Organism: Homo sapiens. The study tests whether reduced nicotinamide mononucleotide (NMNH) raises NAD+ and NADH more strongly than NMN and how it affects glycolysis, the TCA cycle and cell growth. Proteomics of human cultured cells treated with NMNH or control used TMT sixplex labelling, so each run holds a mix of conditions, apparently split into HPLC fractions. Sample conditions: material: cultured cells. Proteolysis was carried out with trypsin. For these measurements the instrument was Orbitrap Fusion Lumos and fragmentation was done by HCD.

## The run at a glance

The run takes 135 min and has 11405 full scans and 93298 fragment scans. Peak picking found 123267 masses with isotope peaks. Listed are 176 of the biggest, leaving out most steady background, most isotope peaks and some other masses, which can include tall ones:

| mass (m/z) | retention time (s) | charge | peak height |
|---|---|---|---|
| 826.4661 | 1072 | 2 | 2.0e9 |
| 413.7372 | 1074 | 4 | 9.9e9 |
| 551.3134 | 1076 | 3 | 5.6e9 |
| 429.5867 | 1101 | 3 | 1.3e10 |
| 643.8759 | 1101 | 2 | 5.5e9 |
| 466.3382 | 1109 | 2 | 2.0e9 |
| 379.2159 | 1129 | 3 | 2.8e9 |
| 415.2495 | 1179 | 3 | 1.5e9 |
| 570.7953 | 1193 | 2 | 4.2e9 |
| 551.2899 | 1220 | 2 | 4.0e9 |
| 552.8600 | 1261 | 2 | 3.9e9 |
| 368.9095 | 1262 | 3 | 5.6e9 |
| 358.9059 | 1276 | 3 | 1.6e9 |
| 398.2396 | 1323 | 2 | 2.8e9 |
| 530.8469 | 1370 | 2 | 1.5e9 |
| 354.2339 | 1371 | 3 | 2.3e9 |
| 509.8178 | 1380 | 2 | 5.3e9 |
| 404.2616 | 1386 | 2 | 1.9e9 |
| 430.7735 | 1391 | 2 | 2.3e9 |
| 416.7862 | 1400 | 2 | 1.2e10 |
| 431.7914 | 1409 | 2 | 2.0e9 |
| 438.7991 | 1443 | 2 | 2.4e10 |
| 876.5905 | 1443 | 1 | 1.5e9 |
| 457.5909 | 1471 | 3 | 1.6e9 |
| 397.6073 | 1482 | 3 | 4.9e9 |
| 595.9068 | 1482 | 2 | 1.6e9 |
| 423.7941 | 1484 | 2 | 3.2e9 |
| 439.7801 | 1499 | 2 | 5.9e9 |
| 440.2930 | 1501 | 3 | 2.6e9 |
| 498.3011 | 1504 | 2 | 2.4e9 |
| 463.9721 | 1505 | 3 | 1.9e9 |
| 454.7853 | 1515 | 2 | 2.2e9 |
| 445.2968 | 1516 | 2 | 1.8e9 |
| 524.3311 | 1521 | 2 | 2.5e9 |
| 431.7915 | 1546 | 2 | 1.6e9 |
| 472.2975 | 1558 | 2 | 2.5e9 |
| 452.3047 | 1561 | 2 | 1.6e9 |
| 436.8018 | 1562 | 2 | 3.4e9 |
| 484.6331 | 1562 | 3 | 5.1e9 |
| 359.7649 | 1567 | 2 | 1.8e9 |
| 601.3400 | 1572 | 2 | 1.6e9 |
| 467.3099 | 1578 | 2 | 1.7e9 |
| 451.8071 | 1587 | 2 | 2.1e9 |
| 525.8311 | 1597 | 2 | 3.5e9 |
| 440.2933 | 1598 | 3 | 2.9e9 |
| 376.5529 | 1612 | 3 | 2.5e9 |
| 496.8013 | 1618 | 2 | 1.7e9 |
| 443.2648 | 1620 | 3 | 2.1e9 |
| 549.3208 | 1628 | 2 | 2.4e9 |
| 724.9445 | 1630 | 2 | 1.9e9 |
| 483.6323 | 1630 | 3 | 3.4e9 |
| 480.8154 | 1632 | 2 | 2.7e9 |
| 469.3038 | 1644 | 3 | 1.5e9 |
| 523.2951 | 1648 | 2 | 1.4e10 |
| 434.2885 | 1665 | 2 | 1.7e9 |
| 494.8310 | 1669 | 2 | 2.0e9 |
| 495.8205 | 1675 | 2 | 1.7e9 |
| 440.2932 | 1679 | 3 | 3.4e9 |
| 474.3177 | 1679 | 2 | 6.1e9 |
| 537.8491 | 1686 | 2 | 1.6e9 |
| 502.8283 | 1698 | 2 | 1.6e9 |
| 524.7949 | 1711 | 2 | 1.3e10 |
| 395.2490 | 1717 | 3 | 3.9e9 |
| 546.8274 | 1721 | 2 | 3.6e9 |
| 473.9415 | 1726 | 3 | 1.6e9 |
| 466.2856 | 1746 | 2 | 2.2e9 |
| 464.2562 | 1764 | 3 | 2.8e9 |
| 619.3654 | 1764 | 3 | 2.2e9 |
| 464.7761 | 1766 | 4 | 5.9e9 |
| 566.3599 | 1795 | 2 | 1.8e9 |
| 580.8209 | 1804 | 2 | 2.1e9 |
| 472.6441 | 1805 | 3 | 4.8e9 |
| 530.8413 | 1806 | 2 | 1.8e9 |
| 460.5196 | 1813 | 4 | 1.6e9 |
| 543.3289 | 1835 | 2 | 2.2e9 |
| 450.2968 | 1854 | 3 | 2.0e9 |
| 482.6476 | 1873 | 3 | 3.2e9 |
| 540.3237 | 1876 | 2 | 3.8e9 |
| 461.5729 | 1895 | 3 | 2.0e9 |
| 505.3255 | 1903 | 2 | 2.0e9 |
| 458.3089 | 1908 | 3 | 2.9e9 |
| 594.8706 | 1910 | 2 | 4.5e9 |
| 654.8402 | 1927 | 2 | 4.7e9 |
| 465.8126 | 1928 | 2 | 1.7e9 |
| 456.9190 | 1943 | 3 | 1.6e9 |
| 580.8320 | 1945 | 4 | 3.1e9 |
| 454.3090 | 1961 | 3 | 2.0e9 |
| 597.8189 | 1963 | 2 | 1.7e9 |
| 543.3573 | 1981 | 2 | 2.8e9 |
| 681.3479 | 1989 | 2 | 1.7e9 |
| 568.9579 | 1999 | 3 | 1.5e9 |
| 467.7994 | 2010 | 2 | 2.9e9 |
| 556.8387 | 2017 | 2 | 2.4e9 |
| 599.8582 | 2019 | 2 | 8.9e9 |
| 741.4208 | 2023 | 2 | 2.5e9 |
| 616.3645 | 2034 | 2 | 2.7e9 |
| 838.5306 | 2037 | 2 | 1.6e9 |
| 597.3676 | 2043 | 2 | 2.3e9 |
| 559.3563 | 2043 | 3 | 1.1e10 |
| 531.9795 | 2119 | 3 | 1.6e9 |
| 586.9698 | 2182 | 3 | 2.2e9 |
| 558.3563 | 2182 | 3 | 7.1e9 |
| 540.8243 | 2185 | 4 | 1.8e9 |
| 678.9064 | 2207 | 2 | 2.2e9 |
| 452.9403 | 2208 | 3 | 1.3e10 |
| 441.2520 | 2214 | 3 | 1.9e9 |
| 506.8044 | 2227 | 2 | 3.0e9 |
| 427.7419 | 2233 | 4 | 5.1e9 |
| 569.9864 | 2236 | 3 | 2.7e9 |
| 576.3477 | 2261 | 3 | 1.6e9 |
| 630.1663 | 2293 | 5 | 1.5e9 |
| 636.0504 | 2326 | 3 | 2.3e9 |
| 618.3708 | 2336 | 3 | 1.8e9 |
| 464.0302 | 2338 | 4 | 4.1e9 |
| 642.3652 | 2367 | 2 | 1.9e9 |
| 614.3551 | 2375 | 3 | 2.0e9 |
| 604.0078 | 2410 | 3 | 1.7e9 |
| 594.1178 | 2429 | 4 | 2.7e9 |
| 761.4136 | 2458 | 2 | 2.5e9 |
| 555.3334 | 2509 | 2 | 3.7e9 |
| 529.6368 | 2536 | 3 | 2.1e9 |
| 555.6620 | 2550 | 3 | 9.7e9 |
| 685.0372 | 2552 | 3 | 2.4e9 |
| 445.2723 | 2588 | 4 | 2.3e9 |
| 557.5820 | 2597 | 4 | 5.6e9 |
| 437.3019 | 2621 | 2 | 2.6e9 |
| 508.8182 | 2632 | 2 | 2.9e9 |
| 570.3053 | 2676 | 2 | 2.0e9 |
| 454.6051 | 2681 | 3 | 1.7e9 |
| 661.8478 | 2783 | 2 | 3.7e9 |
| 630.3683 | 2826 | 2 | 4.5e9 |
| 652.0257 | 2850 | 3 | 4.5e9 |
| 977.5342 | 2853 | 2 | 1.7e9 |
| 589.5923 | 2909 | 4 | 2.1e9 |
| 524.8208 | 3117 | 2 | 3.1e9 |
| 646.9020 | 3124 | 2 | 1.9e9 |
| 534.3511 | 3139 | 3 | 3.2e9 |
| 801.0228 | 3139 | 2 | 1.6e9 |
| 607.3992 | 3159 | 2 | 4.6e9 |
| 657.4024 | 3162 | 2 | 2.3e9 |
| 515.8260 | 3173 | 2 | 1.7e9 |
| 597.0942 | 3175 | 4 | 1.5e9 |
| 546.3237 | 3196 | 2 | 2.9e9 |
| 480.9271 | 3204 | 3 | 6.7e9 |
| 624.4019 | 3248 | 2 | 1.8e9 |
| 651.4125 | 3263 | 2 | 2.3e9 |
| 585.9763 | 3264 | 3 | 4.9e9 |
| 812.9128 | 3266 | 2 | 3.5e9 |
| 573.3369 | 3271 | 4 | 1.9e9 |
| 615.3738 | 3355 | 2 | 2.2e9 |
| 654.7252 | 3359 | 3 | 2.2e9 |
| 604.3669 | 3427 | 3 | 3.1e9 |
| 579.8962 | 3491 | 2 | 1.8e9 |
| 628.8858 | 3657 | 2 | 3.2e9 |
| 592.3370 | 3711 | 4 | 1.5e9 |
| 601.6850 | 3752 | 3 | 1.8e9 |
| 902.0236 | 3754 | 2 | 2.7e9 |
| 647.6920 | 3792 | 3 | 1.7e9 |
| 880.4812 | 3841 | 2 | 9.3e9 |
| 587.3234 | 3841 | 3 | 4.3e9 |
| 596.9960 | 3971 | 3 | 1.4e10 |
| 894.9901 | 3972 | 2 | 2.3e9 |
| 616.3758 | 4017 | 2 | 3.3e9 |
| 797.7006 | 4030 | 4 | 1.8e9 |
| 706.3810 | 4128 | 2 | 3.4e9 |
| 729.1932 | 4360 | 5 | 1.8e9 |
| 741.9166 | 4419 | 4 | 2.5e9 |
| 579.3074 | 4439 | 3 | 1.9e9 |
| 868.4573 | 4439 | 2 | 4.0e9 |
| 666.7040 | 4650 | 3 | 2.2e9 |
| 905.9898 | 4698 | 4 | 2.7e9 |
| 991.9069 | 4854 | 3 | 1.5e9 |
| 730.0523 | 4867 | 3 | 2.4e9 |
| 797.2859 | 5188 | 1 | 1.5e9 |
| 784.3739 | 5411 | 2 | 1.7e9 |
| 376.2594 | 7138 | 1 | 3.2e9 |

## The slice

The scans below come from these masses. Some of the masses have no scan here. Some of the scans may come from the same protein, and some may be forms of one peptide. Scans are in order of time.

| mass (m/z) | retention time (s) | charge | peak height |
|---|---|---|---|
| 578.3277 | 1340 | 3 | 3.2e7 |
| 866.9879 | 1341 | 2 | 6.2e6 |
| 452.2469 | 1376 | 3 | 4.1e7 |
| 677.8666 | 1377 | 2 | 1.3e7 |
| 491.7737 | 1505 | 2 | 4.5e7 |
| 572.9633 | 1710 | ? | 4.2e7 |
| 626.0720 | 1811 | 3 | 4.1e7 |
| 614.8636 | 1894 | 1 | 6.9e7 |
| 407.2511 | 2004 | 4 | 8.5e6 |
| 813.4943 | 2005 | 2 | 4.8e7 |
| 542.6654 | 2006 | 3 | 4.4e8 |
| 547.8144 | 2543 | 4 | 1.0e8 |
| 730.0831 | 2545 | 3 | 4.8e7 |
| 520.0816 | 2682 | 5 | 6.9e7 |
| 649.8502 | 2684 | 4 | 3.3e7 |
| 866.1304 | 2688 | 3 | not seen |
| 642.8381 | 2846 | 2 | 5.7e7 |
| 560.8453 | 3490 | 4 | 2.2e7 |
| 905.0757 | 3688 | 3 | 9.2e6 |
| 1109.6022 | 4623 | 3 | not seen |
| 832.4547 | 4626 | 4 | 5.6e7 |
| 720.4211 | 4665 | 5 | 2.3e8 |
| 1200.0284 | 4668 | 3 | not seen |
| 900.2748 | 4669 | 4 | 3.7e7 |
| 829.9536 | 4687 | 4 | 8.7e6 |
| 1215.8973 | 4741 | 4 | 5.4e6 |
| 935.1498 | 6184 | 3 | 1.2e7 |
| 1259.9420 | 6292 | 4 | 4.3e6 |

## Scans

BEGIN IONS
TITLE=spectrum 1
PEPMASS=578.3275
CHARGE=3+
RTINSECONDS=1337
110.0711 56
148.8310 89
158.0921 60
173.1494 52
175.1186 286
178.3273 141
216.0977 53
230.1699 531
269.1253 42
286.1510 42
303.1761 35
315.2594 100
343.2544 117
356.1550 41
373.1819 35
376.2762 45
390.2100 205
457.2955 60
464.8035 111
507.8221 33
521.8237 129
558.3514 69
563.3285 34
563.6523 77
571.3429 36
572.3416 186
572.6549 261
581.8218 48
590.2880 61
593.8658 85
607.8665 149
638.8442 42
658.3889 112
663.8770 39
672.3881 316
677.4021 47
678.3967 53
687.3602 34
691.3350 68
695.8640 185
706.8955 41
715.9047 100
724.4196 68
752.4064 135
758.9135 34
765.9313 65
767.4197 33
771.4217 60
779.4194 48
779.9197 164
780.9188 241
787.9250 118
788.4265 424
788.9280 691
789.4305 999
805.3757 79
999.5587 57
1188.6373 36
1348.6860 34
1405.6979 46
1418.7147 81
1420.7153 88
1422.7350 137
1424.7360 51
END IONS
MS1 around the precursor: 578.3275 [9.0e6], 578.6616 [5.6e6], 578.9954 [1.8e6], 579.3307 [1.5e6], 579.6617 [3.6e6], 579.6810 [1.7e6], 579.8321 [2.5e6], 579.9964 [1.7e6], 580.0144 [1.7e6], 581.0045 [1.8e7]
Peak assignments:
175.1186  y1 +R
303.1761  y2 +Q
390.2100  y3 +S
590.2880  y5 +AE
691.3350  y6 +T
805.3757  y7 +N
581.8218  y8++ +K(+229.16)
638.8442  y9++ +N
695.8640  y10++ +N
343.2544  b1 +(+229.16)-I
457.2955  b2 +N
571.3429  b3 +N
464.8035  b4++ +K(+229.16)
521.8237  b5++ +N
572.3416  b6++ +T
607.8665  b7++ +A
672.3881  b8++ +E
715.9047  b9++ +S
158.0921  y1-NH3
286.1510  y2-NH3
373.1819  y3-NH3
663.8770  b8-NH3++
706.8955  b9-H2O++
771.4217  b10-NH3++
315.2594  a1
572.6549  precursor-NH3+++
230.1699  tag ion
Likeliest peptide: (+229.16)-INNK(+229.16)NTAESQR, secure, 99%
From: CCAAT/enhancer-binding protein zeta (CEBPZ, Q03701)

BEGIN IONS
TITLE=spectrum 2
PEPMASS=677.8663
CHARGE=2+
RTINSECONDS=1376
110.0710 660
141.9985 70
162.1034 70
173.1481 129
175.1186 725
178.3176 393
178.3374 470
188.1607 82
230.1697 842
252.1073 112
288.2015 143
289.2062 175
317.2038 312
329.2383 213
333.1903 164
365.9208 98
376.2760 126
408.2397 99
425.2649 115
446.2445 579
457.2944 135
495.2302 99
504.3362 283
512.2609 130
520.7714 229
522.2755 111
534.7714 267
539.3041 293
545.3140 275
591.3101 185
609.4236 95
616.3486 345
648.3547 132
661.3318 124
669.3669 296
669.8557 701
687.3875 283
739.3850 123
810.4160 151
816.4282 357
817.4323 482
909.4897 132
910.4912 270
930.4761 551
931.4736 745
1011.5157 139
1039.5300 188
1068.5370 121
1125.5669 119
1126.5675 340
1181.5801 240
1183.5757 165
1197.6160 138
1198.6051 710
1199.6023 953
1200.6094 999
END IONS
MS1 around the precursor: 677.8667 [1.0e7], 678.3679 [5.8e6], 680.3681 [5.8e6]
Peak assignments:
175.1186  y1 +R
288.2015  y2 +L
425.2649  y3 +H
539.3041  y4 +N
739.3850  y6 +AE
810.4160  y7 +A
909.4897  y8 +V
317.2038  b1 +(+229.16)-S
446.2445  b2 +E
545.3140  b3 +V
616.3486  b4 +A
687.3875  b5 +A
816.4282  b6 +E
930.4761  b7 +N
408.2397  y3-NH3
522.2755  y4-NH3
289.2062  a1
110.0710  imm H
230.1697  tag ion
Likeliest peptide: (+229.16)-SEVAAENHLR, secure, 99%
From: Protein disulfide-isomerase A5 (PDIA5, Q14554)

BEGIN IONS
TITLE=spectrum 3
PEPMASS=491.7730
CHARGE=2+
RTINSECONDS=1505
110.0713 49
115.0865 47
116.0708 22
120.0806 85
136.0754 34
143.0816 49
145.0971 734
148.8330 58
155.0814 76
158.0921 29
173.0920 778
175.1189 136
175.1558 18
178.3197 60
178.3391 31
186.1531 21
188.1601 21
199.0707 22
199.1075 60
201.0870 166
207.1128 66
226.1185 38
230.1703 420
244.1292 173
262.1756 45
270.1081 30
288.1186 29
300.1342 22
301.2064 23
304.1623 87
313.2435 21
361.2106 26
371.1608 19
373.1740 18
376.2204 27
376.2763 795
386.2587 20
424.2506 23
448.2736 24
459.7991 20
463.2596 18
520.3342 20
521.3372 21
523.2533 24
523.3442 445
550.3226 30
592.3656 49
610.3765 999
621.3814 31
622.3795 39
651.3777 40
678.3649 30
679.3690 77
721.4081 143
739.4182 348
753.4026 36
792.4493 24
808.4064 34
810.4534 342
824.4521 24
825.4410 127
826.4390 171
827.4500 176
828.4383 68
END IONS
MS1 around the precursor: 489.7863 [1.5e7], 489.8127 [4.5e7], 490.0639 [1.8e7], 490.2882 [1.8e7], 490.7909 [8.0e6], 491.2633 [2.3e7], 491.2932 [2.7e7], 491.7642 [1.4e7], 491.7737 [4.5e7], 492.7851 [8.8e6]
Peak assignments:
376.2763  y1 +K(+229.16)
523.3442  y2 +F
610.3765  y3 +S
739.4182  y4 +E
810.4534  y5 +A
173.0920  b2 +TA
244.1292  b3 +A
373.1740  b4 +E
592.3656  y3-H2O
721.4081  y4-H2O
361.2106  y4-H2O++
792.4493  y5-H2O
155.0814  b2-H2O
226.1185  b3-H2O
145.0971  a2
115.0865  AA-CO internal
143.0816  AA internal
201.0870  AE internal
270.1081  AES-H2O internal
288.1186  AES internal
120.0806  imm F
230.1703  tag ion
Likeliest peptide: TAAESFK(+229.16), secure, 98%
From: Protein disulfide-isomerase (P4HB, P07237)

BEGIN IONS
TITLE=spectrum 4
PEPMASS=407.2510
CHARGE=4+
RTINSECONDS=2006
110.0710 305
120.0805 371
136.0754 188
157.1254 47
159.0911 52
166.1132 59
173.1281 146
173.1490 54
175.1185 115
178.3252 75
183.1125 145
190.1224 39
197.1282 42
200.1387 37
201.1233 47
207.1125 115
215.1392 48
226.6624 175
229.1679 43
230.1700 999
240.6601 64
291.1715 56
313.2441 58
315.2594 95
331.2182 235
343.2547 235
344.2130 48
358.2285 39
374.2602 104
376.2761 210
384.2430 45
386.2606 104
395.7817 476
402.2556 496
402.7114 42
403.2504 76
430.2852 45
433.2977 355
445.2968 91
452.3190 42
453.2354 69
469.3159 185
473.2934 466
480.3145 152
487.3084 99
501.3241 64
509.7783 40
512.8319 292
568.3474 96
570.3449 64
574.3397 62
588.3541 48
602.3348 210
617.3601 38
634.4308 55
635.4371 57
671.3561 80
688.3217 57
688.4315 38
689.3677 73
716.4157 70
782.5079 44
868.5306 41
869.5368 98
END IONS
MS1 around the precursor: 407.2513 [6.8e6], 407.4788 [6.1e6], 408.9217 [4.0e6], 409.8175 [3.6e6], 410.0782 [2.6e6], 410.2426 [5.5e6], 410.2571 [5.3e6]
Peak assignments:
376.2761  y1 +K(+229.16)
433.2977  y2 +G
395.7817  y3++ +K(+229.16)
469.3159  y4++ +F
512.8319  y5++ +S
331.2182  b1 +(+229.16)-T
402.2556  b2 +A
473.2934  b3 +A
602.3348  b4 +E
689.3677  b5 +S
568.3474  y6-H2O++
384.2430  b2-H2O
671.3561  b5-H2O
374.2602  a2
445.2968  a3
574.3397  a4
120.0805  imm F
230.1700  tag ion
Likeliest peptide: (+229.16)-TAAESFK(+229.16)GK(+229.16), secure, 99%
From: Protein disulfide-isomerase (P4HB, P07237)

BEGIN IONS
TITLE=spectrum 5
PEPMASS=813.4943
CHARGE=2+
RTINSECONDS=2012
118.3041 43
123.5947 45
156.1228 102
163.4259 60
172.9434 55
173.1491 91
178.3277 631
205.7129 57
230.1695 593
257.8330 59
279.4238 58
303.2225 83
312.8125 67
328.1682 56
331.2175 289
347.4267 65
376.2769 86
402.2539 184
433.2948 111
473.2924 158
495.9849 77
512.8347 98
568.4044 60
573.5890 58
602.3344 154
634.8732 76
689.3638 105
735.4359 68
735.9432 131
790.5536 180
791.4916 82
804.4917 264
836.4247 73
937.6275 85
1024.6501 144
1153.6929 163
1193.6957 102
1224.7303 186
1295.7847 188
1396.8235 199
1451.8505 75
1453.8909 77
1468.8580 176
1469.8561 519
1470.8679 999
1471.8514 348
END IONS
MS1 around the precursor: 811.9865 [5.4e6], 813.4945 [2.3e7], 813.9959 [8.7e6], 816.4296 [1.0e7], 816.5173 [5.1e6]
Same neutral mass as scan 4, in a different charge state and at about the same time. Recurring here: scan 4's b1, b2, b3, b4, b5, y1, y2 and y5++.
Peak assignments:
376.2769  y1 +K(+229.16)
433.2948  y2 +G
790.5536  y3 +K(+229.16)
937.6275  y4 +F
1024.6501  y5 +S
512.8347  y5++
1153.6929  y6 +E
1224.7303  y7 +A
1295.7847  y8 +A
331.2175  b1 +(+229.16)-T
402.2539  b2 +A
473.2924  b3 +A
602.3344  b4 +E
689.3638  b5 +S
836.4247  b6 +F
1193.6957  b7 +K(+229.16)
303.2225  a1
804.4917  precursor-H2O++
230.1695  tag ion
Likeliest peptide: (+229.16)-TAAESFK(+229.16)GK(+229.16), secure, 99%
From: Protein disulfide-isomerase (P4HB, P07237)

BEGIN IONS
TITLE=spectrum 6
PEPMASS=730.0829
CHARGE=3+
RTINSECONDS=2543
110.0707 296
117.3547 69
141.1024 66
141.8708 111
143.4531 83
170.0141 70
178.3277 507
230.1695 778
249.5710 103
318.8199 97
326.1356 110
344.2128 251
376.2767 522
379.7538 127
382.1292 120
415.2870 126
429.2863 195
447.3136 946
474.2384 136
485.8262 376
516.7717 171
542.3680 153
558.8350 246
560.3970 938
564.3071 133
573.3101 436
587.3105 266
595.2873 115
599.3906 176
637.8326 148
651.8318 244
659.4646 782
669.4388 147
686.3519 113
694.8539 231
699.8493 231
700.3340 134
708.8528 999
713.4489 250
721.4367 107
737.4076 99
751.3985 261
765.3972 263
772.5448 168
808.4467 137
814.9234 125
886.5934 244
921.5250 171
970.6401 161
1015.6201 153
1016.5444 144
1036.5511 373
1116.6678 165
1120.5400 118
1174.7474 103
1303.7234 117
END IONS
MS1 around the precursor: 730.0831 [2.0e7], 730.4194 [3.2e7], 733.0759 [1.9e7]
Peak assignments:
376.2767  y1 +K(+229.16)
447.3136  y2 +A
560.3970  y3 +I
659.4646  y4 +V
772.5448  y5 +I
886.5934  y6 +N
921.5250  b6
1036.5511  b7 +D
587.3105  b8++ +H
651.8318  b9++ +E
708.8528  b10++ +N
765.3972  b11++ +I
814.9234  b12++ +V
699.8493  b10-H2O++
700.3340  b10-NH3++
737.4076  TYK(+229.16)D internal
110.0707  imm H
230.1695  tag ion
Likeliest peptide: LGETYK(+229.16)DHENIVIAK(+229.16), secure, 99%
From: Protein disulfide-isomerase (P4HB, P07237)

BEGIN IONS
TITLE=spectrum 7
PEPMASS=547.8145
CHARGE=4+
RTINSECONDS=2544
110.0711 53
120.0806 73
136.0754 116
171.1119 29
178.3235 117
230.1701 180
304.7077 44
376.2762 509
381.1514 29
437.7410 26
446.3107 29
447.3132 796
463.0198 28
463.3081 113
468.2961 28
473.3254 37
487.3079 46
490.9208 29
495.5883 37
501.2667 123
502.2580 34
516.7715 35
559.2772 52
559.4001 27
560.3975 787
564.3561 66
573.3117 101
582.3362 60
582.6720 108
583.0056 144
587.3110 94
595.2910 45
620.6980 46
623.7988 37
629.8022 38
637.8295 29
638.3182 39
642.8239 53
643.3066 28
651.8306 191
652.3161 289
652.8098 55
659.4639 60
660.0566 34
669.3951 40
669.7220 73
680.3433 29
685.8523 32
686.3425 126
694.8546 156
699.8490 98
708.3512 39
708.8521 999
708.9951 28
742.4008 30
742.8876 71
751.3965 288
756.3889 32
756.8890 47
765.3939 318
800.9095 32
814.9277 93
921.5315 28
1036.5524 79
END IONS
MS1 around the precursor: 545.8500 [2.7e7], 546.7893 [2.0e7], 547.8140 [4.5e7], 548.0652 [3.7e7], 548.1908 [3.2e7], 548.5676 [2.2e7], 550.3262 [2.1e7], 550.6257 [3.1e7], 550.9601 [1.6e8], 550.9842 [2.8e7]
Same neutral mass as scan 6, in a different charge state and at about the same time. Recurring here: scan 6's b9++, b10++, b11++, b12++, y1, y2, y3 and y4.
Peak assignments:
376.2762  y1 +K(+229.16)
447.3132  y2 +A
560.3975  y3 +I
659.4639  y4 +V
171.1119  b2 +LG
921.5315  b6
1036.5524  b7 +D
587.3110  b8++ +H
651.8306  b9++ +E
708.8521  b10++ +N
765.3939  b11++ +I
814.9277  b12++ +V
642.8239  b9-H2O++
699.8490  b10-H2O++
756.3889  b11-H2O++
381.1514  HEN internal
110.0711  imm H
136.0754  imm Y
230.1701  tag ion
756.8890  b11-H2O++ isotope
Likeliest peptide: LGETYK(+229.16)DHENIVIAK(+229.16), secure, 99%
From: Protein disulfide-isomerase (P4HB, P07237)

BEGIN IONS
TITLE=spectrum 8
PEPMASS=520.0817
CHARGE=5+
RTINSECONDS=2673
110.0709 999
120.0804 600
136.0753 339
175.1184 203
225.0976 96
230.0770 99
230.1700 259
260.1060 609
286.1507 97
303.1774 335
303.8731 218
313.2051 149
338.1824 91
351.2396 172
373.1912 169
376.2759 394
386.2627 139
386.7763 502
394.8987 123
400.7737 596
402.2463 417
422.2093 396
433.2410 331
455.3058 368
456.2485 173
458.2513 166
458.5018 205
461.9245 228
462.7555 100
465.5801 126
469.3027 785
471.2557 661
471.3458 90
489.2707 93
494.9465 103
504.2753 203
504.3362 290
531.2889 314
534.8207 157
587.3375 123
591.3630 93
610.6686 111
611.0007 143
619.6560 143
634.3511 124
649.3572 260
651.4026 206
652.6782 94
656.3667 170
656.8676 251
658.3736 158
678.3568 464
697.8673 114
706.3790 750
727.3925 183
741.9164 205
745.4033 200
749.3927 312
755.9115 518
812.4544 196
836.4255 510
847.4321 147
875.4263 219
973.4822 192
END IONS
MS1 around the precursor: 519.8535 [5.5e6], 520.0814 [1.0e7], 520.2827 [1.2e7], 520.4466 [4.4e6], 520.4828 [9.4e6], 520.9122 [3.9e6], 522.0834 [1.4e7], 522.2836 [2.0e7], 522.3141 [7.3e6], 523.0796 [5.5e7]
Peak assignments:
175.1184  y1 +R
303.1774  y3 +GA
402.2463  y4 +V
531.2889  y5 +E
678.3568  y6 +F
749.3927  y7 +A
836.4255  y8 +S
973.4822  y9 +H
351.2396  b2++ +(+229.16)-K(+229.16)N
400.7737  b3++ +V
469.3027  b4++ +H
313.2051  b4+++
534.8207  b5++ +M
394.8987  b6+++ +N
649.3572  b7++ +D
433.2410  b7+++
706.3790  b8++ +N
471.2557  b8+++
755.9115  b9++ +V
504.2753  b9+++
812.4544  b10++ +L
286.1507  y3-NH3
697.8673  b8-NH3++
225.0976  HS internal
230.0770  ND internal
338.1824  LHS internal
110.0709  imm H
120.0804  imm F
230.1700  tag ion
Likeliest peptide: (+229.16)-K(+229.16)NVHMNDNVLHSAFEVGAR, secure, 99%
From: GDP-L-fucose synthase (GFUS, Q13630)
Probably co-isolated: (+229.16)-QASAASYFQK(+229.16) (3+), giving y1 376.2759, y2 504.3362, b4 587.3375, y3 651.4026, b5 658.3736, b6 745.4033

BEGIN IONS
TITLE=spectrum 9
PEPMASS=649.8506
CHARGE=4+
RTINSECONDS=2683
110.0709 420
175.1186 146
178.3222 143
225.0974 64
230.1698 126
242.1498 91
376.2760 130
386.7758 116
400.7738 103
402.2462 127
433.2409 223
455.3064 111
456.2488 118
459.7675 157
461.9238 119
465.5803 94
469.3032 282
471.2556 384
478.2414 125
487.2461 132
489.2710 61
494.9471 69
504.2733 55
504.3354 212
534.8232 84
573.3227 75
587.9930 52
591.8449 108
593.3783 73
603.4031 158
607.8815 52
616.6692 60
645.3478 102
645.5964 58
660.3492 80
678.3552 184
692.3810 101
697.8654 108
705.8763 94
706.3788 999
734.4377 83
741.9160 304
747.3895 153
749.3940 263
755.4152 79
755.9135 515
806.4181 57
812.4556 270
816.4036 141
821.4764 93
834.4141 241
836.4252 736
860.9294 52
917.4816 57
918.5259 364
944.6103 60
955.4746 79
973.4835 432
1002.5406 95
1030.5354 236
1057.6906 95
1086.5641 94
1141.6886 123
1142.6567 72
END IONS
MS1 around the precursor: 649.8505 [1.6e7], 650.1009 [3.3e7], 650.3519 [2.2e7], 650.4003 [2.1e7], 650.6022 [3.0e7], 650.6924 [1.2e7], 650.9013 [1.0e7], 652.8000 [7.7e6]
Same neutral mass as scan 8, in a different charge state and at about the same time. The peaks in common include scan 8's b9+++, b10++, y1, y4, y6, y7, y8 and y9.
Peak assignments:
175.1186  y1 +R
402.2462  y4 +VGA
678.3552  y6 +FE
749.3940  y7 +A
836.4252  y8 +S
973.4835  y9 +H
487.2461  y9++
1086.5641  y10 +L
400.7738  b3++ +(+229.16)-K(+229.16)NV
469.3032  b4++ +H
534.8232  b5++ +M
591.8449  b6++ +N
433.2409  b7+++ +D
706.3788  b8++ +N
471.2556  b8+++
755.9135  b9++ +V
504.2733  b9+++
812.4556  b10++ +L
616.6692  b12+++ +HS
660.3492  y6-H2O
955.4746  y9-H2O
478.2414  y9-H2O++
697.8654  b8-NH3++
645.3478  precursor-H2O++++
645.5964  precursor-NH3++++
225.0974  HS internal
110.0709  imm H
230.1698  tag ion
Likeliest peptide: (+229.16)-K(+229.16)NVHMNDNVLHSAFEVGAR, secure, 99%
From: GDP-L-fucose synthase (GFUS, Q13630)
Probably co-isolated: (+229.16)-SAQGSSSPVPSMVQK(+229.16) (3+), giving y1 376.2760, y2 504.3354, b4 573.3227, y3 603.4031, y4 734.4377, y5 821.4764, b7 834.4141, y6 918.5259, b9 1030.5354

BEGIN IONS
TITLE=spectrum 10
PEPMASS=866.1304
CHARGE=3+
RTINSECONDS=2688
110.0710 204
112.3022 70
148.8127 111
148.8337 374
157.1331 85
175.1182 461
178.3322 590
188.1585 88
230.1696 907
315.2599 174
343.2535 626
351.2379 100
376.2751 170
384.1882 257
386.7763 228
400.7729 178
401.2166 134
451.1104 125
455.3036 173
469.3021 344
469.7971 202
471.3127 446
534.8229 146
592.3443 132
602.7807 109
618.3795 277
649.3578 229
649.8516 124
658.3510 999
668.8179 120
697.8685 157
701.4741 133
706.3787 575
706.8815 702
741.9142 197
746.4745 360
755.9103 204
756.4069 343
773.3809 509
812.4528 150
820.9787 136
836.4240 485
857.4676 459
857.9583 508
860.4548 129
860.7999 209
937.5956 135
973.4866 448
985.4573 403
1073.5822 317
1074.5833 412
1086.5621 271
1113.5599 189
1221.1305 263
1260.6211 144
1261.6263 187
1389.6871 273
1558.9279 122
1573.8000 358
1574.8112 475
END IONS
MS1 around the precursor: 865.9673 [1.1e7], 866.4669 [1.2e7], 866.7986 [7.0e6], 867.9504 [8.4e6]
Same neutral mass as scan 8, in a different charge state and at about the same time. Recurring here: that scan's b5++, b7++, b8++, b9++, b10++, y1, y8 and y9.
Peak assignments:
175.1182  y1 +R
836.4240  y8
973.4866  y9 +H
1086.5621  y10 +L
701.4741  b2 +(+229.16)-K(+229.16)N
351.2379  b2++
400.7729  b3++ +V
937.5956  b4 +H
469.3021  b4++
534.8229  b5++ +M
649.3578  b7++ +ND
706.3787  b8++ +N
755.9103  b9++ +V
812.4528  b10++ +L
697.8685  b8-NH3++
860.4548  precursor-NH3+++
110.0710  imm H
230.1696  tag ion
706.8815  b8++ isotope
756.4069  b9++ isotope
Likeliest peptide: (+229.16)-K(+229.16)NVHMNDNVLHSAFEVGAR, secure, 99%
From: GDP-L-fucose synthase (GFUS, Q13630)

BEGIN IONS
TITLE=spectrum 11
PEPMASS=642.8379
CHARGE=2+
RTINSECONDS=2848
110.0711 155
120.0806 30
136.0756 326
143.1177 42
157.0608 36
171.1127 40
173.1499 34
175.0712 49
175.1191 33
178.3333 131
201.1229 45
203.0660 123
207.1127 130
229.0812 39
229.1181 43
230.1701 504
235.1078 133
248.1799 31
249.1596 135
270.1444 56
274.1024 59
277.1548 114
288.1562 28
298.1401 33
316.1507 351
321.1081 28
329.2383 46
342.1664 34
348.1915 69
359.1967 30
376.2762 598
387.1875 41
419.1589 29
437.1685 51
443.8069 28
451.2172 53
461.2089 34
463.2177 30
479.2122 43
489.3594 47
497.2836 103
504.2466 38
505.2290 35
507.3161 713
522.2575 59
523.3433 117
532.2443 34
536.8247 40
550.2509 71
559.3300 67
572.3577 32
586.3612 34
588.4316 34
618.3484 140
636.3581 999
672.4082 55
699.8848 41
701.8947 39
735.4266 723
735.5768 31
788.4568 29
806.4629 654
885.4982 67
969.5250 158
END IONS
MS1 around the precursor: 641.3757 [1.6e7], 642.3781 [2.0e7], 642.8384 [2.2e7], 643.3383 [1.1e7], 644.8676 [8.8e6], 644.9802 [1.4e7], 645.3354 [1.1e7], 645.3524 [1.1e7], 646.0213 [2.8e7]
Peak assignments:
376.2762  y1 +K(+229.16)
507.3161  y2 +M
636.3581  y3 +E
735.4266  y4 +V
806.4629  y5 +A
969.5250  y6 +Y
203.0660  b2 +SD
316.1507  b3 +L
479.2122  b4 +Y
550.2509  b5 +A
618.3484  y3-H2O
788.4568  y5-H2O
298.1401  b3-H2O
532.2443  b5-H2O
175.0712  a2
288.1562  a3
451.2172  a4
522.2575  a5
143.1177  AV-CO internal
171.1127  AV internal
201.1229  DL-CO internal
207.1127  YA-CO internal
229.1181  DL internal
235.1078  YA internal
249.1596  LY-CO internal
277.1548  LY internal
348.1915  LYA internal
463.2177  DLYA internal
136.0756  imm Y
230.1701  tag ion
Likeliest peptide: SDLYAVEMK(+229.16), secure, 99%
From: Omega-amidase NIT2 (NIT2, Q9NQR4)

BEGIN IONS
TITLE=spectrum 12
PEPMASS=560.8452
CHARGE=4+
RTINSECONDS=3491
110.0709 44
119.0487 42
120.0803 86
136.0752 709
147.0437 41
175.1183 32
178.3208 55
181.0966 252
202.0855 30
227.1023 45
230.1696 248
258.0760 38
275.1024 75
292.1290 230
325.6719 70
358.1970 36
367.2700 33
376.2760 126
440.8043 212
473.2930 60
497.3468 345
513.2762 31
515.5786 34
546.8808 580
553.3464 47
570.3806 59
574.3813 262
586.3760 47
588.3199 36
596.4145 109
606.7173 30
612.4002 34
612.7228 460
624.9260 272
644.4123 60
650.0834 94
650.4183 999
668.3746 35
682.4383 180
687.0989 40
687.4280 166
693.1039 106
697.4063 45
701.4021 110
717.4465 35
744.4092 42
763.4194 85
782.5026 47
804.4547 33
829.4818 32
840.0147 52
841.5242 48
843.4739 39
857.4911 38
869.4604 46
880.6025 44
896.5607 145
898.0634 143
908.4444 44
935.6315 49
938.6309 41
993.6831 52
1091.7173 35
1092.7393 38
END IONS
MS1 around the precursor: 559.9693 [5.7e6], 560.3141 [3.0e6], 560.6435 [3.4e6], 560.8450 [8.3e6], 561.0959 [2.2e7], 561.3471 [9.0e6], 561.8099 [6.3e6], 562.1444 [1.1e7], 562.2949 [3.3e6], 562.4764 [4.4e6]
Peak assignments:
376.2760  y1 +K(+229.16)
367.2700  y2++ +K(+229.16)
880.6025  y3 +F
440.8043  y3++
993.6831  y4 +L
497.3468  y4++
546.8808  y5++ +V
596.4145  y6++ +V
624.9260  y7++ +G
682.4383  y8++ +D
574.3813  y9+++ +K(+229.16)
612.7228  y10+++ +D
650.4183  y11+++ +L
693.1039  y12+++ +Q
292.1290  b2 +YQ
275.1024  b2-NH3
473.2930  DK(+229.16) internal
586.3760  LDK(+229.16) internal
588.3199  DK(+229.16)D internal
701.4021  LDK(+229.16)D internal
120.0803  imm F
136.0752  imm Y
230.1696  tag ion
Likeliest peptide: YQLDK(+229.16)DGVVLFK(+229.16)K(+229.16), secure, 99%
From: Protein disulfide-isomerase (P4HB, P07237)

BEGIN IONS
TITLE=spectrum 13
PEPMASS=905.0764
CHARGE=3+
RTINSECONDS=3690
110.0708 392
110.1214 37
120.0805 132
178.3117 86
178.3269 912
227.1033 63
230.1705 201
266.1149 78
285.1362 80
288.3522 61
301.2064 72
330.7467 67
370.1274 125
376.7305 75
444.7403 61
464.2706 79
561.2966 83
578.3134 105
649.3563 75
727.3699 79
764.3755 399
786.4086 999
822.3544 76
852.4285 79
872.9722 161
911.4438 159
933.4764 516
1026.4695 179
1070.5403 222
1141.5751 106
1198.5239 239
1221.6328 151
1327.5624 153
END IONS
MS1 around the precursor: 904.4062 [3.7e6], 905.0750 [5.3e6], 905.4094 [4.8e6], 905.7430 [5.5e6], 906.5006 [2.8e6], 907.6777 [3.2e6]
Peak assignments:
561.2966  y5
786.4086  y7 +PQ
933.4764  y8 +F
1070.5403  y9 +H
1141.5751  y10 +A
301.2064  b1 +(+229.16)-A
464.2706  b2 +Y
578.3134  b3 +N
649.3563  b4 +A
764.3755  b5 +D
911.4438  b6 +F
1026.4695  b7 +D
1198.5239  b9 +GD
1327.5624  b10 +E
285.1362  HF internal
110.0708  imm H
120.0805  imm F
230.1705  tag ion
Likeliest peptide: (+229.16)-AYNADFDGDEMNAHFPQSELGR, secure, 99%
From: DNA-directed RNA polymerase I subunit RPA1 (POLR1A, O95602)

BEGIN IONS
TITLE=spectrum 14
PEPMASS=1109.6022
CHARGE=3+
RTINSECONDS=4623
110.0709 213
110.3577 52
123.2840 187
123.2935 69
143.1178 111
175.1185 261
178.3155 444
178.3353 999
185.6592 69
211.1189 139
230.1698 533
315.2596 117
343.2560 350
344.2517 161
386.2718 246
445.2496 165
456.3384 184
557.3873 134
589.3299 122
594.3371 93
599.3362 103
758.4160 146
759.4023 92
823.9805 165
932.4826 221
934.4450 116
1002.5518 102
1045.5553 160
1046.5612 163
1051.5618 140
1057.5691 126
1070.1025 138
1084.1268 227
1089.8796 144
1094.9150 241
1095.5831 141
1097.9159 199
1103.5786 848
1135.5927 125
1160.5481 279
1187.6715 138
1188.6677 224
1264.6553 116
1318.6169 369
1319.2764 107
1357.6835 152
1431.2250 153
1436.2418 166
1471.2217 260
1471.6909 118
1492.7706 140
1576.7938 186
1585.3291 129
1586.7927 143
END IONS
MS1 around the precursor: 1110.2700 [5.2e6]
Peak assignments:
175.1185  y1 +R
589.3299  y5
934.4450  y8 +SEE
1160.5481  y10 +PE
759.4023  y11++ +K(+229.16)
1070.1025  y14++ +TK(+229.16)Y
1135.5927  y15++ +M
1264.6553  y17++ +EE
1436.2418  y20++ +TLE
1492.7706  y21++ +I
343.2560  b1 +(+229.16)-L
456.3384  b2 +I
557.3873  b3 +T
823.9805  b10++
1084.1268  b12++ +YK(+229.16)
1188.6677  b14-NH3++
315.2596  a1
230.1698  tag ion
Likeliest peptide: (+229.16)-LITLEEEMTK(+229.16)YK(+229.16)PESEELTAER, secure, 99%
From: Protein disulfide-isomerase (P4HB, P07237)

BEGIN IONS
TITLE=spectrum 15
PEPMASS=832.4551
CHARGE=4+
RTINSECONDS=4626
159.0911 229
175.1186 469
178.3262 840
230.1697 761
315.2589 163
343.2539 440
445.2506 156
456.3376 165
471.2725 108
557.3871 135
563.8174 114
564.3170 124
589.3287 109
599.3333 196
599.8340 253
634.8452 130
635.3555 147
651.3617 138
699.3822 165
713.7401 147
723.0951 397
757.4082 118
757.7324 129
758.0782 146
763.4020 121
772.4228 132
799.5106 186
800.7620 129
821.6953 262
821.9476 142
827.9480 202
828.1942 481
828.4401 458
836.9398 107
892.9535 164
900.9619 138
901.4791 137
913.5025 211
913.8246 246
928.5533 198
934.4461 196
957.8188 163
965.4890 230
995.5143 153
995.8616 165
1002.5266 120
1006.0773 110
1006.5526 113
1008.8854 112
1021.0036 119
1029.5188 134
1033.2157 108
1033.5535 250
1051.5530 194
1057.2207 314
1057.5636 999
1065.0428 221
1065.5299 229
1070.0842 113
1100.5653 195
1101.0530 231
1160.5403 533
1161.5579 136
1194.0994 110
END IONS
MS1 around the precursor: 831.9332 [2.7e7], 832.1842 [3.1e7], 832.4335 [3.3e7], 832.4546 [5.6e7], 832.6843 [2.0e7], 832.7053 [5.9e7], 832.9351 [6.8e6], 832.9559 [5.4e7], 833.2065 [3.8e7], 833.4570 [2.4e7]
Same neutral mass as scan 14, at another charge and at about the same time. The peaks in common include scan 14's b1, b2, b3, y1, y5, y8, y10 and y14++.
Peak assignments:
175.1186  y1 +R
589.3287  y5
934.4461  y8 +SEE
1160.5403  y10 +PE
1070.0842  y14++
757.4082  y15+++ +M
957.8188  y20+++
995.5143  y21+++ +I
343.2539  b1 +(+229.16)-L
456.3376  b2 +I
557.3871  b3 +T
799.5106  b5 +LE
928.5533  b6 +E
723.0951  b12+++
913.5025  b17+++
315.2589  a1
827.9480  precursor-H2O++++
828.1942  precursor-NH3++++
230.1697  tag ion
828.4401  precursor-NH3++++ isotope
Likeliest peptide: (+229.16)-LITLEEEMTK(+229.16)YK(+229.16)PESEELTAER, secure, 99%
From: Protein disulfide-isomerase (P4HB, P07237)

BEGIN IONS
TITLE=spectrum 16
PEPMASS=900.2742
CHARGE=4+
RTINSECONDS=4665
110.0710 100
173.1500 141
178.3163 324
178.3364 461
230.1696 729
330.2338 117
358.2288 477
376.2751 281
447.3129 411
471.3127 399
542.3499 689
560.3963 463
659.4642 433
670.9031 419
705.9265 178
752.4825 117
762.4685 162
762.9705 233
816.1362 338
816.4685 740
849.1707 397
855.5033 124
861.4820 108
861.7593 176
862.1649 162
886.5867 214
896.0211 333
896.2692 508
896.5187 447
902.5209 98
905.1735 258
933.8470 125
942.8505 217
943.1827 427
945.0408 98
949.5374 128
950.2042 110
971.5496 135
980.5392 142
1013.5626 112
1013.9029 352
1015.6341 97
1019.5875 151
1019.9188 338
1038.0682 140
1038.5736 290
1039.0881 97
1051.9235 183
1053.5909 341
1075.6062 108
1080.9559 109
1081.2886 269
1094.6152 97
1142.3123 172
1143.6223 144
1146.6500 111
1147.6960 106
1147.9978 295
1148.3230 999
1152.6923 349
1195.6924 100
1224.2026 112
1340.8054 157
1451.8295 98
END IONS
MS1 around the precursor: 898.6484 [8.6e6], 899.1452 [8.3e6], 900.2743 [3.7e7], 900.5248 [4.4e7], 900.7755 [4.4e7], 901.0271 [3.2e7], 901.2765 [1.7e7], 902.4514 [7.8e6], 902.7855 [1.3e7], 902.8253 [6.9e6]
Compared with scan 7, this peptide measures about 1409.84 Da heavier. Recurring here: scan 7's y1, y2, y3 and y4.
Peak assignments:
376.2751  y1 +K(+229.16)
447.3129  y2 +A
560.3963  y3 +I
659.4642  y4 +V
330.2338  y4++
886.5867  y6 +NI
1015.6341  y7 +E
1152.6923  y8 +H
945.0408  y12++
1038.0682  y14++ +GE
1094.6152  y15++ +L
849.1707  y16+++ +K(+229.16)
949.5374  y18+++ +WD
1019.5875  y20+++ +PI
1080.9559  y22+++ +LA
358.2288  b1 +(+229.16)-Q
471.3127  b2 +L
542.3499  b3 +A
752.4825  b5 +PI
1053.5909  b7 +WD
705.9265  b8++ +K(+229.16)
762.4685  b9++ +L
855.5033  b11++ +GE
816.1362  b15+++
942.8505  b18+++ +HEN
980.5392  b19+++ +I
1013.5626  b20+++ +V
896.0211  precursor-NH3++++
110.0710  imm H
230.1696  tag ion
762.9705  b9++ isotope
816.4685  b15+++ isotope
896.2692  precursor-NH3++++ isotope
896.5187  precursor-NH3++++ 2nd isotope
943.1827  b18+++ isotope
1013.9029  b20+++ isotope
1019.9188  y20+++ isotope
1038.5736  y14++ isotope
1081.2886  y22+++ isotope
Likeliest peptide: (+229.16)-QLAPIWDK(+229.16)LGETYK(+229.16)DHENIVIAK(+229.16), secure, 99%
From: Protein disulfide-isomerase (P4HB, P07237)

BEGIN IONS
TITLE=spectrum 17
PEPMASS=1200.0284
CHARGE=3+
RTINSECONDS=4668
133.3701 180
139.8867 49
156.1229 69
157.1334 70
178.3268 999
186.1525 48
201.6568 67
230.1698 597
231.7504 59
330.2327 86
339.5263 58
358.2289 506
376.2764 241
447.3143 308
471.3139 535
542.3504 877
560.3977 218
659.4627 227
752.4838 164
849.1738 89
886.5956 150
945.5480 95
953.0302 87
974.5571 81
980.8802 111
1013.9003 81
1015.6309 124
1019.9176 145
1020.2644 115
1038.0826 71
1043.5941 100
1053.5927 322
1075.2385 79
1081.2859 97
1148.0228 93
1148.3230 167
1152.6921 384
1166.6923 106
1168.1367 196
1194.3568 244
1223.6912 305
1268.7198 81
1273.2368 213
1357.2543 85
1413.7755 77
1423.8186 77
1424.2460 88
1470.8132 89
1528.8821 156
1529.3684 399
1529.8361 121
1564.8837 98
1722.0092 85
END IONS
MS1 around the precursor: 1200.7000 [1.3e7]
The same neutral mass as scan 16, at another charge and at about the same time. Recurring here: that scan's y2, y3, y4, y4++, y6, y7, y8 and y14++.
Peak assignments:
376.2764  y1 +K(+229.16)
447.3143  y2 +A
560.3977  y3 +I
659.4627  y4 +V
330.2327  y4++
886.5956  y6 +NI
1015.6309  y7 +E
1152.6921  y8 +H
1038.0826  y14++
1273.2368  y16++ +K(+229.16)L
1423.8186  y18++ +WD
1528.8821  y20++ +PI
358.2289  b1 +(+229.16)-Q
471.3139  b2 +L
542.3504  b3 +A
752.4838  b5 +PI
1053.5927  b7 +WD
1223.6912  b15++
1413.7755  b18++ +HEN
1194.3568  precursor-NH3+++
230.1698  tag ion
Likeliest peptide: (+229.16)-QLAPIWDK(+229.16)LGETYK(+229.16)DHENIVIAK(+229.16), secure, 99%
From: Protein disulfide-isomerase (P4HB, P07237)

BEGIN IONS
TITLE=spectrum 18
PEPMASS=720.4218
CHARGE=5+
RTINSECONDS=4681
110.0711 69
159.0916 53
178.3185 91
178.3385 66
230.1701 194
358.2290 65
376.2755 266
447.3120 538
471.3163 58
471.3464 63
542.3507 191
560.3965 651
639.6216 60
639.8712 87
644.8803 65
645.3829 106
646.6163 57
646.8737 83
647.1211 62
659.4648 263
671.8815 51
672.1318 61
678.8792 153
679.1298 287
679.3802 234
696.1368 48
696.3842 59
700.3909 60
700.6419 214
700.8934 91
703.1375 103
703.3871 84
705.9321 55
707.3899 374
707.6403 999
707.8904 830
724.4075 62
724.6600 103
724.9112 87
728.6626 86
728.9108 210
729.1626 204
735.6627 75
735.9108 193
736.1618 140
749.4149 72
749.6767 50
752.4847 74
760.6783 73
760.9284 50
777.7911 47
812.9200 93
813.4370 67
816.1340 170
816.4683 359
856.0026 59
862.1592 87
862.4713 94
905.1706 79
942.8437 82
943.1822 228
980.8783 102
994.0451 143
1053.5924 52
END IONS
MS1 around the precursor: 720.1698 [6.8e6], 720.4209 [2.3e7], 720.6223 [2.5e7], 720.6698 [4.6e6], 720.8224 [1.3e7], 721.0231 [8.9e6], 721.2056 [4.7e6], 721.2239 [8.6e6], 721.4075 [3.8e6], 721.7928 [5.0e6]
The same neutral mass as scan 16, at another charge and at about the same time. The peaks in common include that scan's b7, b8++, b15+++, b18+++, y1, y2, y3 and y4.
Peak assignments:
376.2755  y1 +K(+229.16)
447.3120  y2 +A
560.3965  y3 +I
659.4648  y4 +V
358.2290  b1 +(+229.16)-Q
471.3163  b2 +L
542.3507  b3 +A
752.4847  b5 +PI
1053.5924  b7 +WD
705.9321  b8++ +K(+229.16)
777.7911  b14+++
816.1340  b15+++ +D
942.8437  b18+++ +HEN
110.0711  imm H
159.0916  imm W
230.1701  tag ion
816.4683  b15+++ isotope
943.1822  b18+++ isotope
Likeliest peptide: (+229.16)-QLAPIWDK(+229.16)LGETYK(+229.16)DHENIVIAK(+229.16), secure, 99%
From: Protein disulfide-isomerase (P4HB, P07237)

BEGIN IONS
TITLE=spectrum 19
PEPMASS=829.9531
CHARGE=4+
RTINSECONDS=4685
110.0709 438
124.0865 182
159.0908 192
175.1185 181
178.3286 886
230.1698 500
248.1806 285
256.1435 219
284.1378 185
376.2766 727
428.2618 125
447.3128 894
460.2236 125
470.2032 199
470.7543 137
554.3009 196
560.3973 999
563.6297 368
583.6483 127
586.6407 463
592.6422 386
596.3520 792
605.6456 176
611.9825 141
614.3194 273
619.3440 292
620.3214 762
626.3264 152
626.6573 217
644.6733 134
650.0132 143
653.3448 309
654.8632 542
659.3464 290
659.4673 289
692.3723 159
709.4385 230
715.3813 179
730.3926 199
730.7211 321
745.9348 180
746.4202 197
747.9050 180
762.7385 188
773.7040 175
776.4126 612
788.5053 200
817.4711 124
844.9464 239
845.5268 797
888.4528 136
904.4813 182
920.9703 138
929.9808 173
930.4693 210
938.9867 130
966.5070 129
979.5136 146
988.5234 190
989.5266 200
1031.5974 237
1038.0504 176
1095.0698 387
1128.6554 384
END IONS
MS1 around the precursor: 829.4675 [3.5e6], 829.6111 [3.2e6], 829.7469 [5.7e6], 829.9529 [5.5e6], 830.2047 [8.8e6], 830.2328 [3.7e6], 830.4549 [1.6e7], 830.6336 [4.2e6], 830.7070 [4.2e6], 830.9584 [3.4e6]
Peak assignments:
376.2766  y1 +K(+229.16)
447.3128  y2 +A
560.3973  y3 +L
659.4673  y4 +V
788.5053  y5 +E
845.5268  y6 +G
1031.5974  y7 +W
1128.6554  y8 +P
460.2236  b2 +(+229.16)-DD
817.4711  b3 +K(+229.16)
619.3440  b7++
654.8632  b8++ +A
747.9050  b9++ +W
776.4126  b10++ +G
844.9464  b11++ +H
563.6297  b11+++
888.4528  b12++ +S
592.6422  b12+++
938.9867  b13++ +T
626.3264  b13+++
988.5234  b14++ +V
659.3464  b14+++
1038.0504  b15++ +V
692.3723  b15+++
1095.0698  b16++ +N
730.3926  b16+++
762.7385  b17+++ +P
929.9808  b13-H2O++
930.4693  b13-NH3++
979.5136  b14-H2O++
256.1435  PW-CO internal
284.1378  PW internal
470.2032  PWGE internal
110.0709  imm H
159.0908  imm W
230.1698  tag ion
626.6573  b13+++ isotope
730.7211  b16+++ isotope
Likeliest peptide: (+229.16)-DDK(+229.16)ASYVAWGHSTVVNPWGEVLAK(+229.16), secure, 99%
From: Omega-amidase NIT2 (NIT2, Q9NQR4)

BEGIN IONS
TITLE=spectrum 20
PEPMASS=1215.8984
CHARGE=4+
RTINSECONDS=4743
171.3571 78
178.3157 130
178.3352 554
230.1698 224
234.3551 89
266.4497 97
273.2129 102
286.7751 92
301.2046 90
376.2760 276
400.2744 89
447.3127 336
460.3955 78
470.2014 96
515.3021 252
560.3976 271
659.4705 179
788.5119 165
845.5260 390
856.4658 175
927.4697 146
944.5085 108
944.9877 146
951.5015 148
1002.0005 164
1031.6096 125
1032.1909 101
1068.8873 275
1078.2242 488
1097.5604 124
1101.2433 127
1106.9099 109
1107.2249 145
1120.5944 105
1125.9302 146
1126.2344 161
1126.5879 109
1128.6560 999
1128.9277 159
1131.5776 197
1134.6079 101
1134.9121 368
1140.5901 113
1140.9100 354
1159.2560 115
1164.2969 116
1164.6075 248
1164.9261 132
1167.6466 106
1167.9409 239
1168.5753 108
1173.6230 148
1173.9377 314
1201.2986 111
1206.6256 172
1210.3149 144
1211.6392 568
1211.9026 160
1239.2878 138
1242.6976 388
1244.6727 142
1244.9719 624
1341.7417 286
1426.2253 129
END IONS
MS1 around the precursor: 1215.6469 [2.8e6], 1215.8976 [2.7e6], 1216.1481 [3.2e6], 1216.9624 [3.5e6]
Peak assignments:
376.2760  y1 +K(+229.16)
447.3127  y2 +A
560.3976  y3 +L
659.4705  y4 +V
788.5119  y5 +E
845.5260  y6 +G
1031.6096  y7 +W
1128.6560  y8 +P
1242.6976  y9 +N
301.2046  b1 +(+229.16)-A
400.2744  b2 +V
515.3021  b3 +D
856.4658  b6 +NQV
944.5085  b16++
1002.0005  b17++ +D
1426.2253  b23++
1032.1909  b25+++ +WG
1106.9099  b27+++ +HS
1140.5901  b28+++ +T
1173.6230  b29+++ +V
1206.6256  b30+++ +V
273.2129  a1
470.2014  PWGE internal
230.1698  tag ion
Likeliest peptide: (+229.16)-AVDNQVYVATASPARDDK(+229.16)ASYVAWGHSTVVNPWGEVLAK(+229.16) at M+1, secure, 98%
From: Omega-amidase NIT2 (NIT2, Q9NQR4)

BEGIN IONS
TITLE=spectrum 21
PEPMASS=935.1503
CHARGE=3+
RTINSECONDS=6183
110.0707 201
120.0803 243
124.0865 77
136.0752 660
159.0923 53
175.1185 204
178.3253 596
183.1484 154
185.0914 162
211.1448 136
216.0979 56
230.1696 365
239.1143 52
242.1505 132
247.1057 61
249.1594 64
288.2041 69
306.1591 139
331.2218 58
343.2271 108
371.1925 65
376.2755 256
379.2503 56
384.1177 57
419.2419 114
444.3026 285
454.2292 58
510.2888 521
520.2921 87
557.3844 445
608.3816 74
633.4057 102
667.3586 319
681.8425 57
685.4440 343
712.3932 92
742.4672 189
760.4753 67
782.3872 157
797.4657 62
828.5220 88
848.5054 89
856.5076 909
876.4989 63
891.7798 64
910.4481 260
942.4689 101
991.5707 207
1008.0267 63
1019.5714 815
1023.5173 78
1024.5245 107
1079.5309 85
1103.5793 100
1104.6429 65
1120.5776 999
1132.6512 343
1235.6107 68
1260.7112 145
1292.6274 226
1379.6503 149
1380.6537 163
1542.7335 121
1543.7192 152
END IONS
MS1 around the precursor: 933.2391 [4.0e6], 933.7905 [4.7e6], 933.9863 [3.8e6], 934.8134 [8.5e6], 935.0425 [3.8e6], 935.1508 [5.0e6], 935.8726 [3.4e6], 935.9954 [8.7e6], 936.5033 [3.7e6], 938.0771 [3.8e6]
Peak assignments:
175.1185  y1 +R
306.1591  y2 +M
419.2419  y3 +L
520.2921  y4 +T
667.3586  y5 +F
782.3872  y6 +D
910.4481  y7 +Q
1023.5173  y8 +L
1120.5776  y9 +P
1235.6107  y10 +D
1292.6274  y11 +G
1379.6503  y12 +S
1542.7335  y13 +Y
331.2218  b1 +(+229.16)-T
444.3026  b2 +I
557.3844  b3 +L
685.4440  b4 +Q
742.4672  b5 +G
856.5076  b6 +N
1019.5714  b7 +Y
1132.6512  b8 +I
1260.7112  b9 +Q
991.5707  a7
183.1484  PL-CO internal
211.1448  PL internal
242.1505  LQ internal
454.2292  DPLQ internal
120.0803  imm F
136.0752  imm Y
230.1696  tag ion
1024.5245  y8 isotope
1380.6537  y12 isotope
Likeliest peptide: (+229.16)-TILQGNYIQYSGDPLQDFTLMR at M+1, secure, 99%
From: CCAAT/enhancer-binding protein zeta (CEBPZ, Q03701)

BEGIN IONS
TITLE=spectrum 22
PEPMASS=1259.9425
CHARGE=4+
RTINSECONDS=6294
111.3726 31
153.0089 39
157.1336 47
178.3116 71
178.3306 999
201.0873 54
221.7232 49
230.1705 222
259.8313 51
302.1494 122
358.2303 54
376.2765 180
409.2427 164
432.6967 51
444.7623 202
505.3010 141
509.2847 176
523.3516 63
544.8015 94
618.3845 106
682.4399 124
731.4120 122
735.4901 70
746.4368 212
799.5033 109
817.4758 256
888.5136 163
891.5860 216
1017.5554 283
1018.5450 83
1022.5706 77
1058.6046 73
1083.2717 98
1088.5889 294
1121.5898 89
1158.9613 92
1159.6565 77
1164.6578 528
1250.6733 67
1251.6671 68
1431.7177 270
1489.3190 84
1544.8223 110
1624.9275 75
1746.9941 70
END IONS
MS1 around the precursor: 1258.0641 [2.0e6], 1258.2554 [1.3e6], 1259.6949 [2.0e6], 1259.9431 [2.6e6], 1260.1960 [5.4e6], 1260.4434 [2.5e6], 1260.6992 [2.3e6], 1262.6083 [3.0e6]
Peak assignments:
376.2765  y1 +K(+229.16)
523.3516  y2 +F
735.4901  y4 +VL
891.5860  y6 +GV
682.4399  y8++ +K(+229.16)D
1083.2717  y23+++
1164.6578  y25+++ +PF
358.2303  b1 +(+229.16)-Q
505.3010  b2 +F
618.3845  b3 +L
746.4368  b4 +Q
817.4758  b5 +A
888.5136  b6 +A
1017.5554  b7 +E
1088.5889  b8 +A
1431.7177  b11 +IDD
1544.8223  b12 +I
201.0873  AE internal
302.1494  PFG internal
230.1705  tag ion
Likeliest peptide: (+229.16)-QFLQAAEAIDDIPFGITSNSDVFSK(+229.16)YQLDK(+229.16)DGVVLFK(+229.16) at M+1, probable, 85%
From: Protein disulfide-isomerase (P4HB, P07237)

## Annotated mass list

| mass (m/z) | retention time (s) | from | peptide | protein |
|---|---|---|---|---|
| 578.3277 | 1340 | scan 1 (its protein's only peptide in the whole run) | (+229.16)-INNK(+229.16)NTAESQR | CEBPZ (rests on one peptide) |
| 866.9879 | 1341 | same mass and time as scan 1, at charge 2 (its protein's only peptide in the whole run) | (+229.16)-INNK(+229.16)NTAESQR | CEBPZ (rests on one peptide) |
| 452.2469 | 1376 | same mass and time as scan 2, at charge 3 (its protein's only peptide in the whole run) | (+229.16)-SEVAAENHLR | PDIA5 (rests on one peptide) |
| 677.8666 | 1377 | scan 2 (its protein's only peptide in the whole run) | (+229.16)-SEVAAENHLR | PDIA5 (rests on one peptide) |
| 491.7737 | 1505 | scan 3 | TAAESFK(+229.16) | P4HB |
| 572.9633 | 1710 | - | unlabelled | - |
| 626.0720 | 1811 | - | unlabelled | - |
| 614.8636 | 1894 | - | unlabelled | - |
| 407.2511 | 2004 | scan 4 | (+229.16)-TAAESFK(+229.16)GK(+229.16) | P4HB |
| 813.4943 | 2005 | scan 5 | (+229.16)-TAAESFK(+229.16)GK(+229.16) | P4HB |
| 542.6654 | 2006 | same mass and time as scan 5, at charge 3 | (+229.16)-TAAESFK(+229.16)GK(+229.16) | P4HB |
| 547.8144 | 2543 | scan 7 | LGETYK(+229.16)DHENIVIAK(+229.16) | P4HB |
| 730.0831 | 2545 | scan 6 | LGETYK(+229.16)DHENIVIAK(+229.16) | P4HB |
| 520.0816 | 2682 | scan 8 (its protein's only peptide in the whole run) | (+229.16)-K(+229.16)NVHMNDNVLHSAFEVGAR | GFUS (rests on one peptide) |
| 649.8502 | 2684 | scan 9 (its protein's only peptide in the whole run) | (+229.16)-K(+229.16)NVHMNDNVLHSAFEVGAR | GFUS (rests on one peptide) |
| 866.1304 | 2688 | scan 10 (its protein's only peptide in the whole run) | (+229.16)-K(+229.16)NVHMNDNVLHSAFEVGAR | GFUS (rests on one peptide) |
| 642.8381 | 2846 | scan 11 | SDLYAVEMK(+229.16) | NIT2 |
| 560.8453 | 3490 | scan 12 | YQLDK(+229.16)DGVVLFK(+229.16)K(+229.16) | P4HB |
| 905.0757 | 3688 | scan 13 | (+229.16)-AYNADFDGDEMNAHFPQSELGR | POLR1A |
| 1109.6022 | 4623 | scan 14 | (+229.16)-LITLEEEMTK(+229.16)YK(+229.16)PESEELTAER | P4HB |
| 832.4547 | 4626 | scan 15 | (+229.16)-LITLEEEMTK(+229.16)YK(+229.16)PESEELTAER | P4HB |
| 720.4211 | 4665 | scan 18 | (+229.16)-QLAPIWDK(+229.16)LGETYK(+229.16)DHENIVIAK(+229.16) | P4HB |
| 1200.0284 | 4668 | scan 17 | (+229.16)-QLAPIWDK(+229.16)LGETYK(+229.16)DHENIVIAK(+229.16) | P4HB |
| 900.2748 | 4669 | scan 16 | (+229.16)-QLAPIWDK(+229.16)LGETYK(+229.16)DHENIVIAK(+229.16) | P4HB |
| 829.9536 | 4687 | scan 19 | (+229.16)-DDK(+229.16)ASYVAWGHSTVVNPWGEVLAK(+229.16) | NIT2 |
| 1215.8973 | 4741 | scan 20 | (+229.16)-AVDNQVYVATASPARDDK(+229.16)ASYVAWGHSTVVNPWGEVLAK(+229.16) at M+1 | NIT2 |
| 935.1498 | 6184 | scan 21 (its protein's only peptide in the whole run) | (+229.16)-TILQGNYIQYSGDPLQDFTLMR at M+1 | CEBPZ (rests on one peptide) |
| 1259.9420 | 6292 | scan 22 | (+229.16)-QFLQAAEAIDDIPFGITSNSDVFSK(+229.16)YQLDK(+229.16)DGVVLFK(+229.16) at M+1 | P4HB |

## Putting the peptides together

- Scans 1 and 21: 2 peptides of CCAAT/enhancer-binding protein zeta (CEBPZ, Q03701). These scans cover residues 123-133 and 733-754 of its 1054 residues.
- Scans 3, 4, 5, 6, 7, 12, 14, 15, 16, 17, 18 and 22: 7 peptides of Protein disulfide-isomerase (P4HB, P07237). These scans cover residues 171-208, 277-285, 317-338 and 402-424 of its 508 residues.
- Scans 11, 19 and 20: 3 peptides of Omega-amidase NIT2 (NIT2, Q9NQR4). These scans cover residues 196-234 and 266-274 of its 276 residues.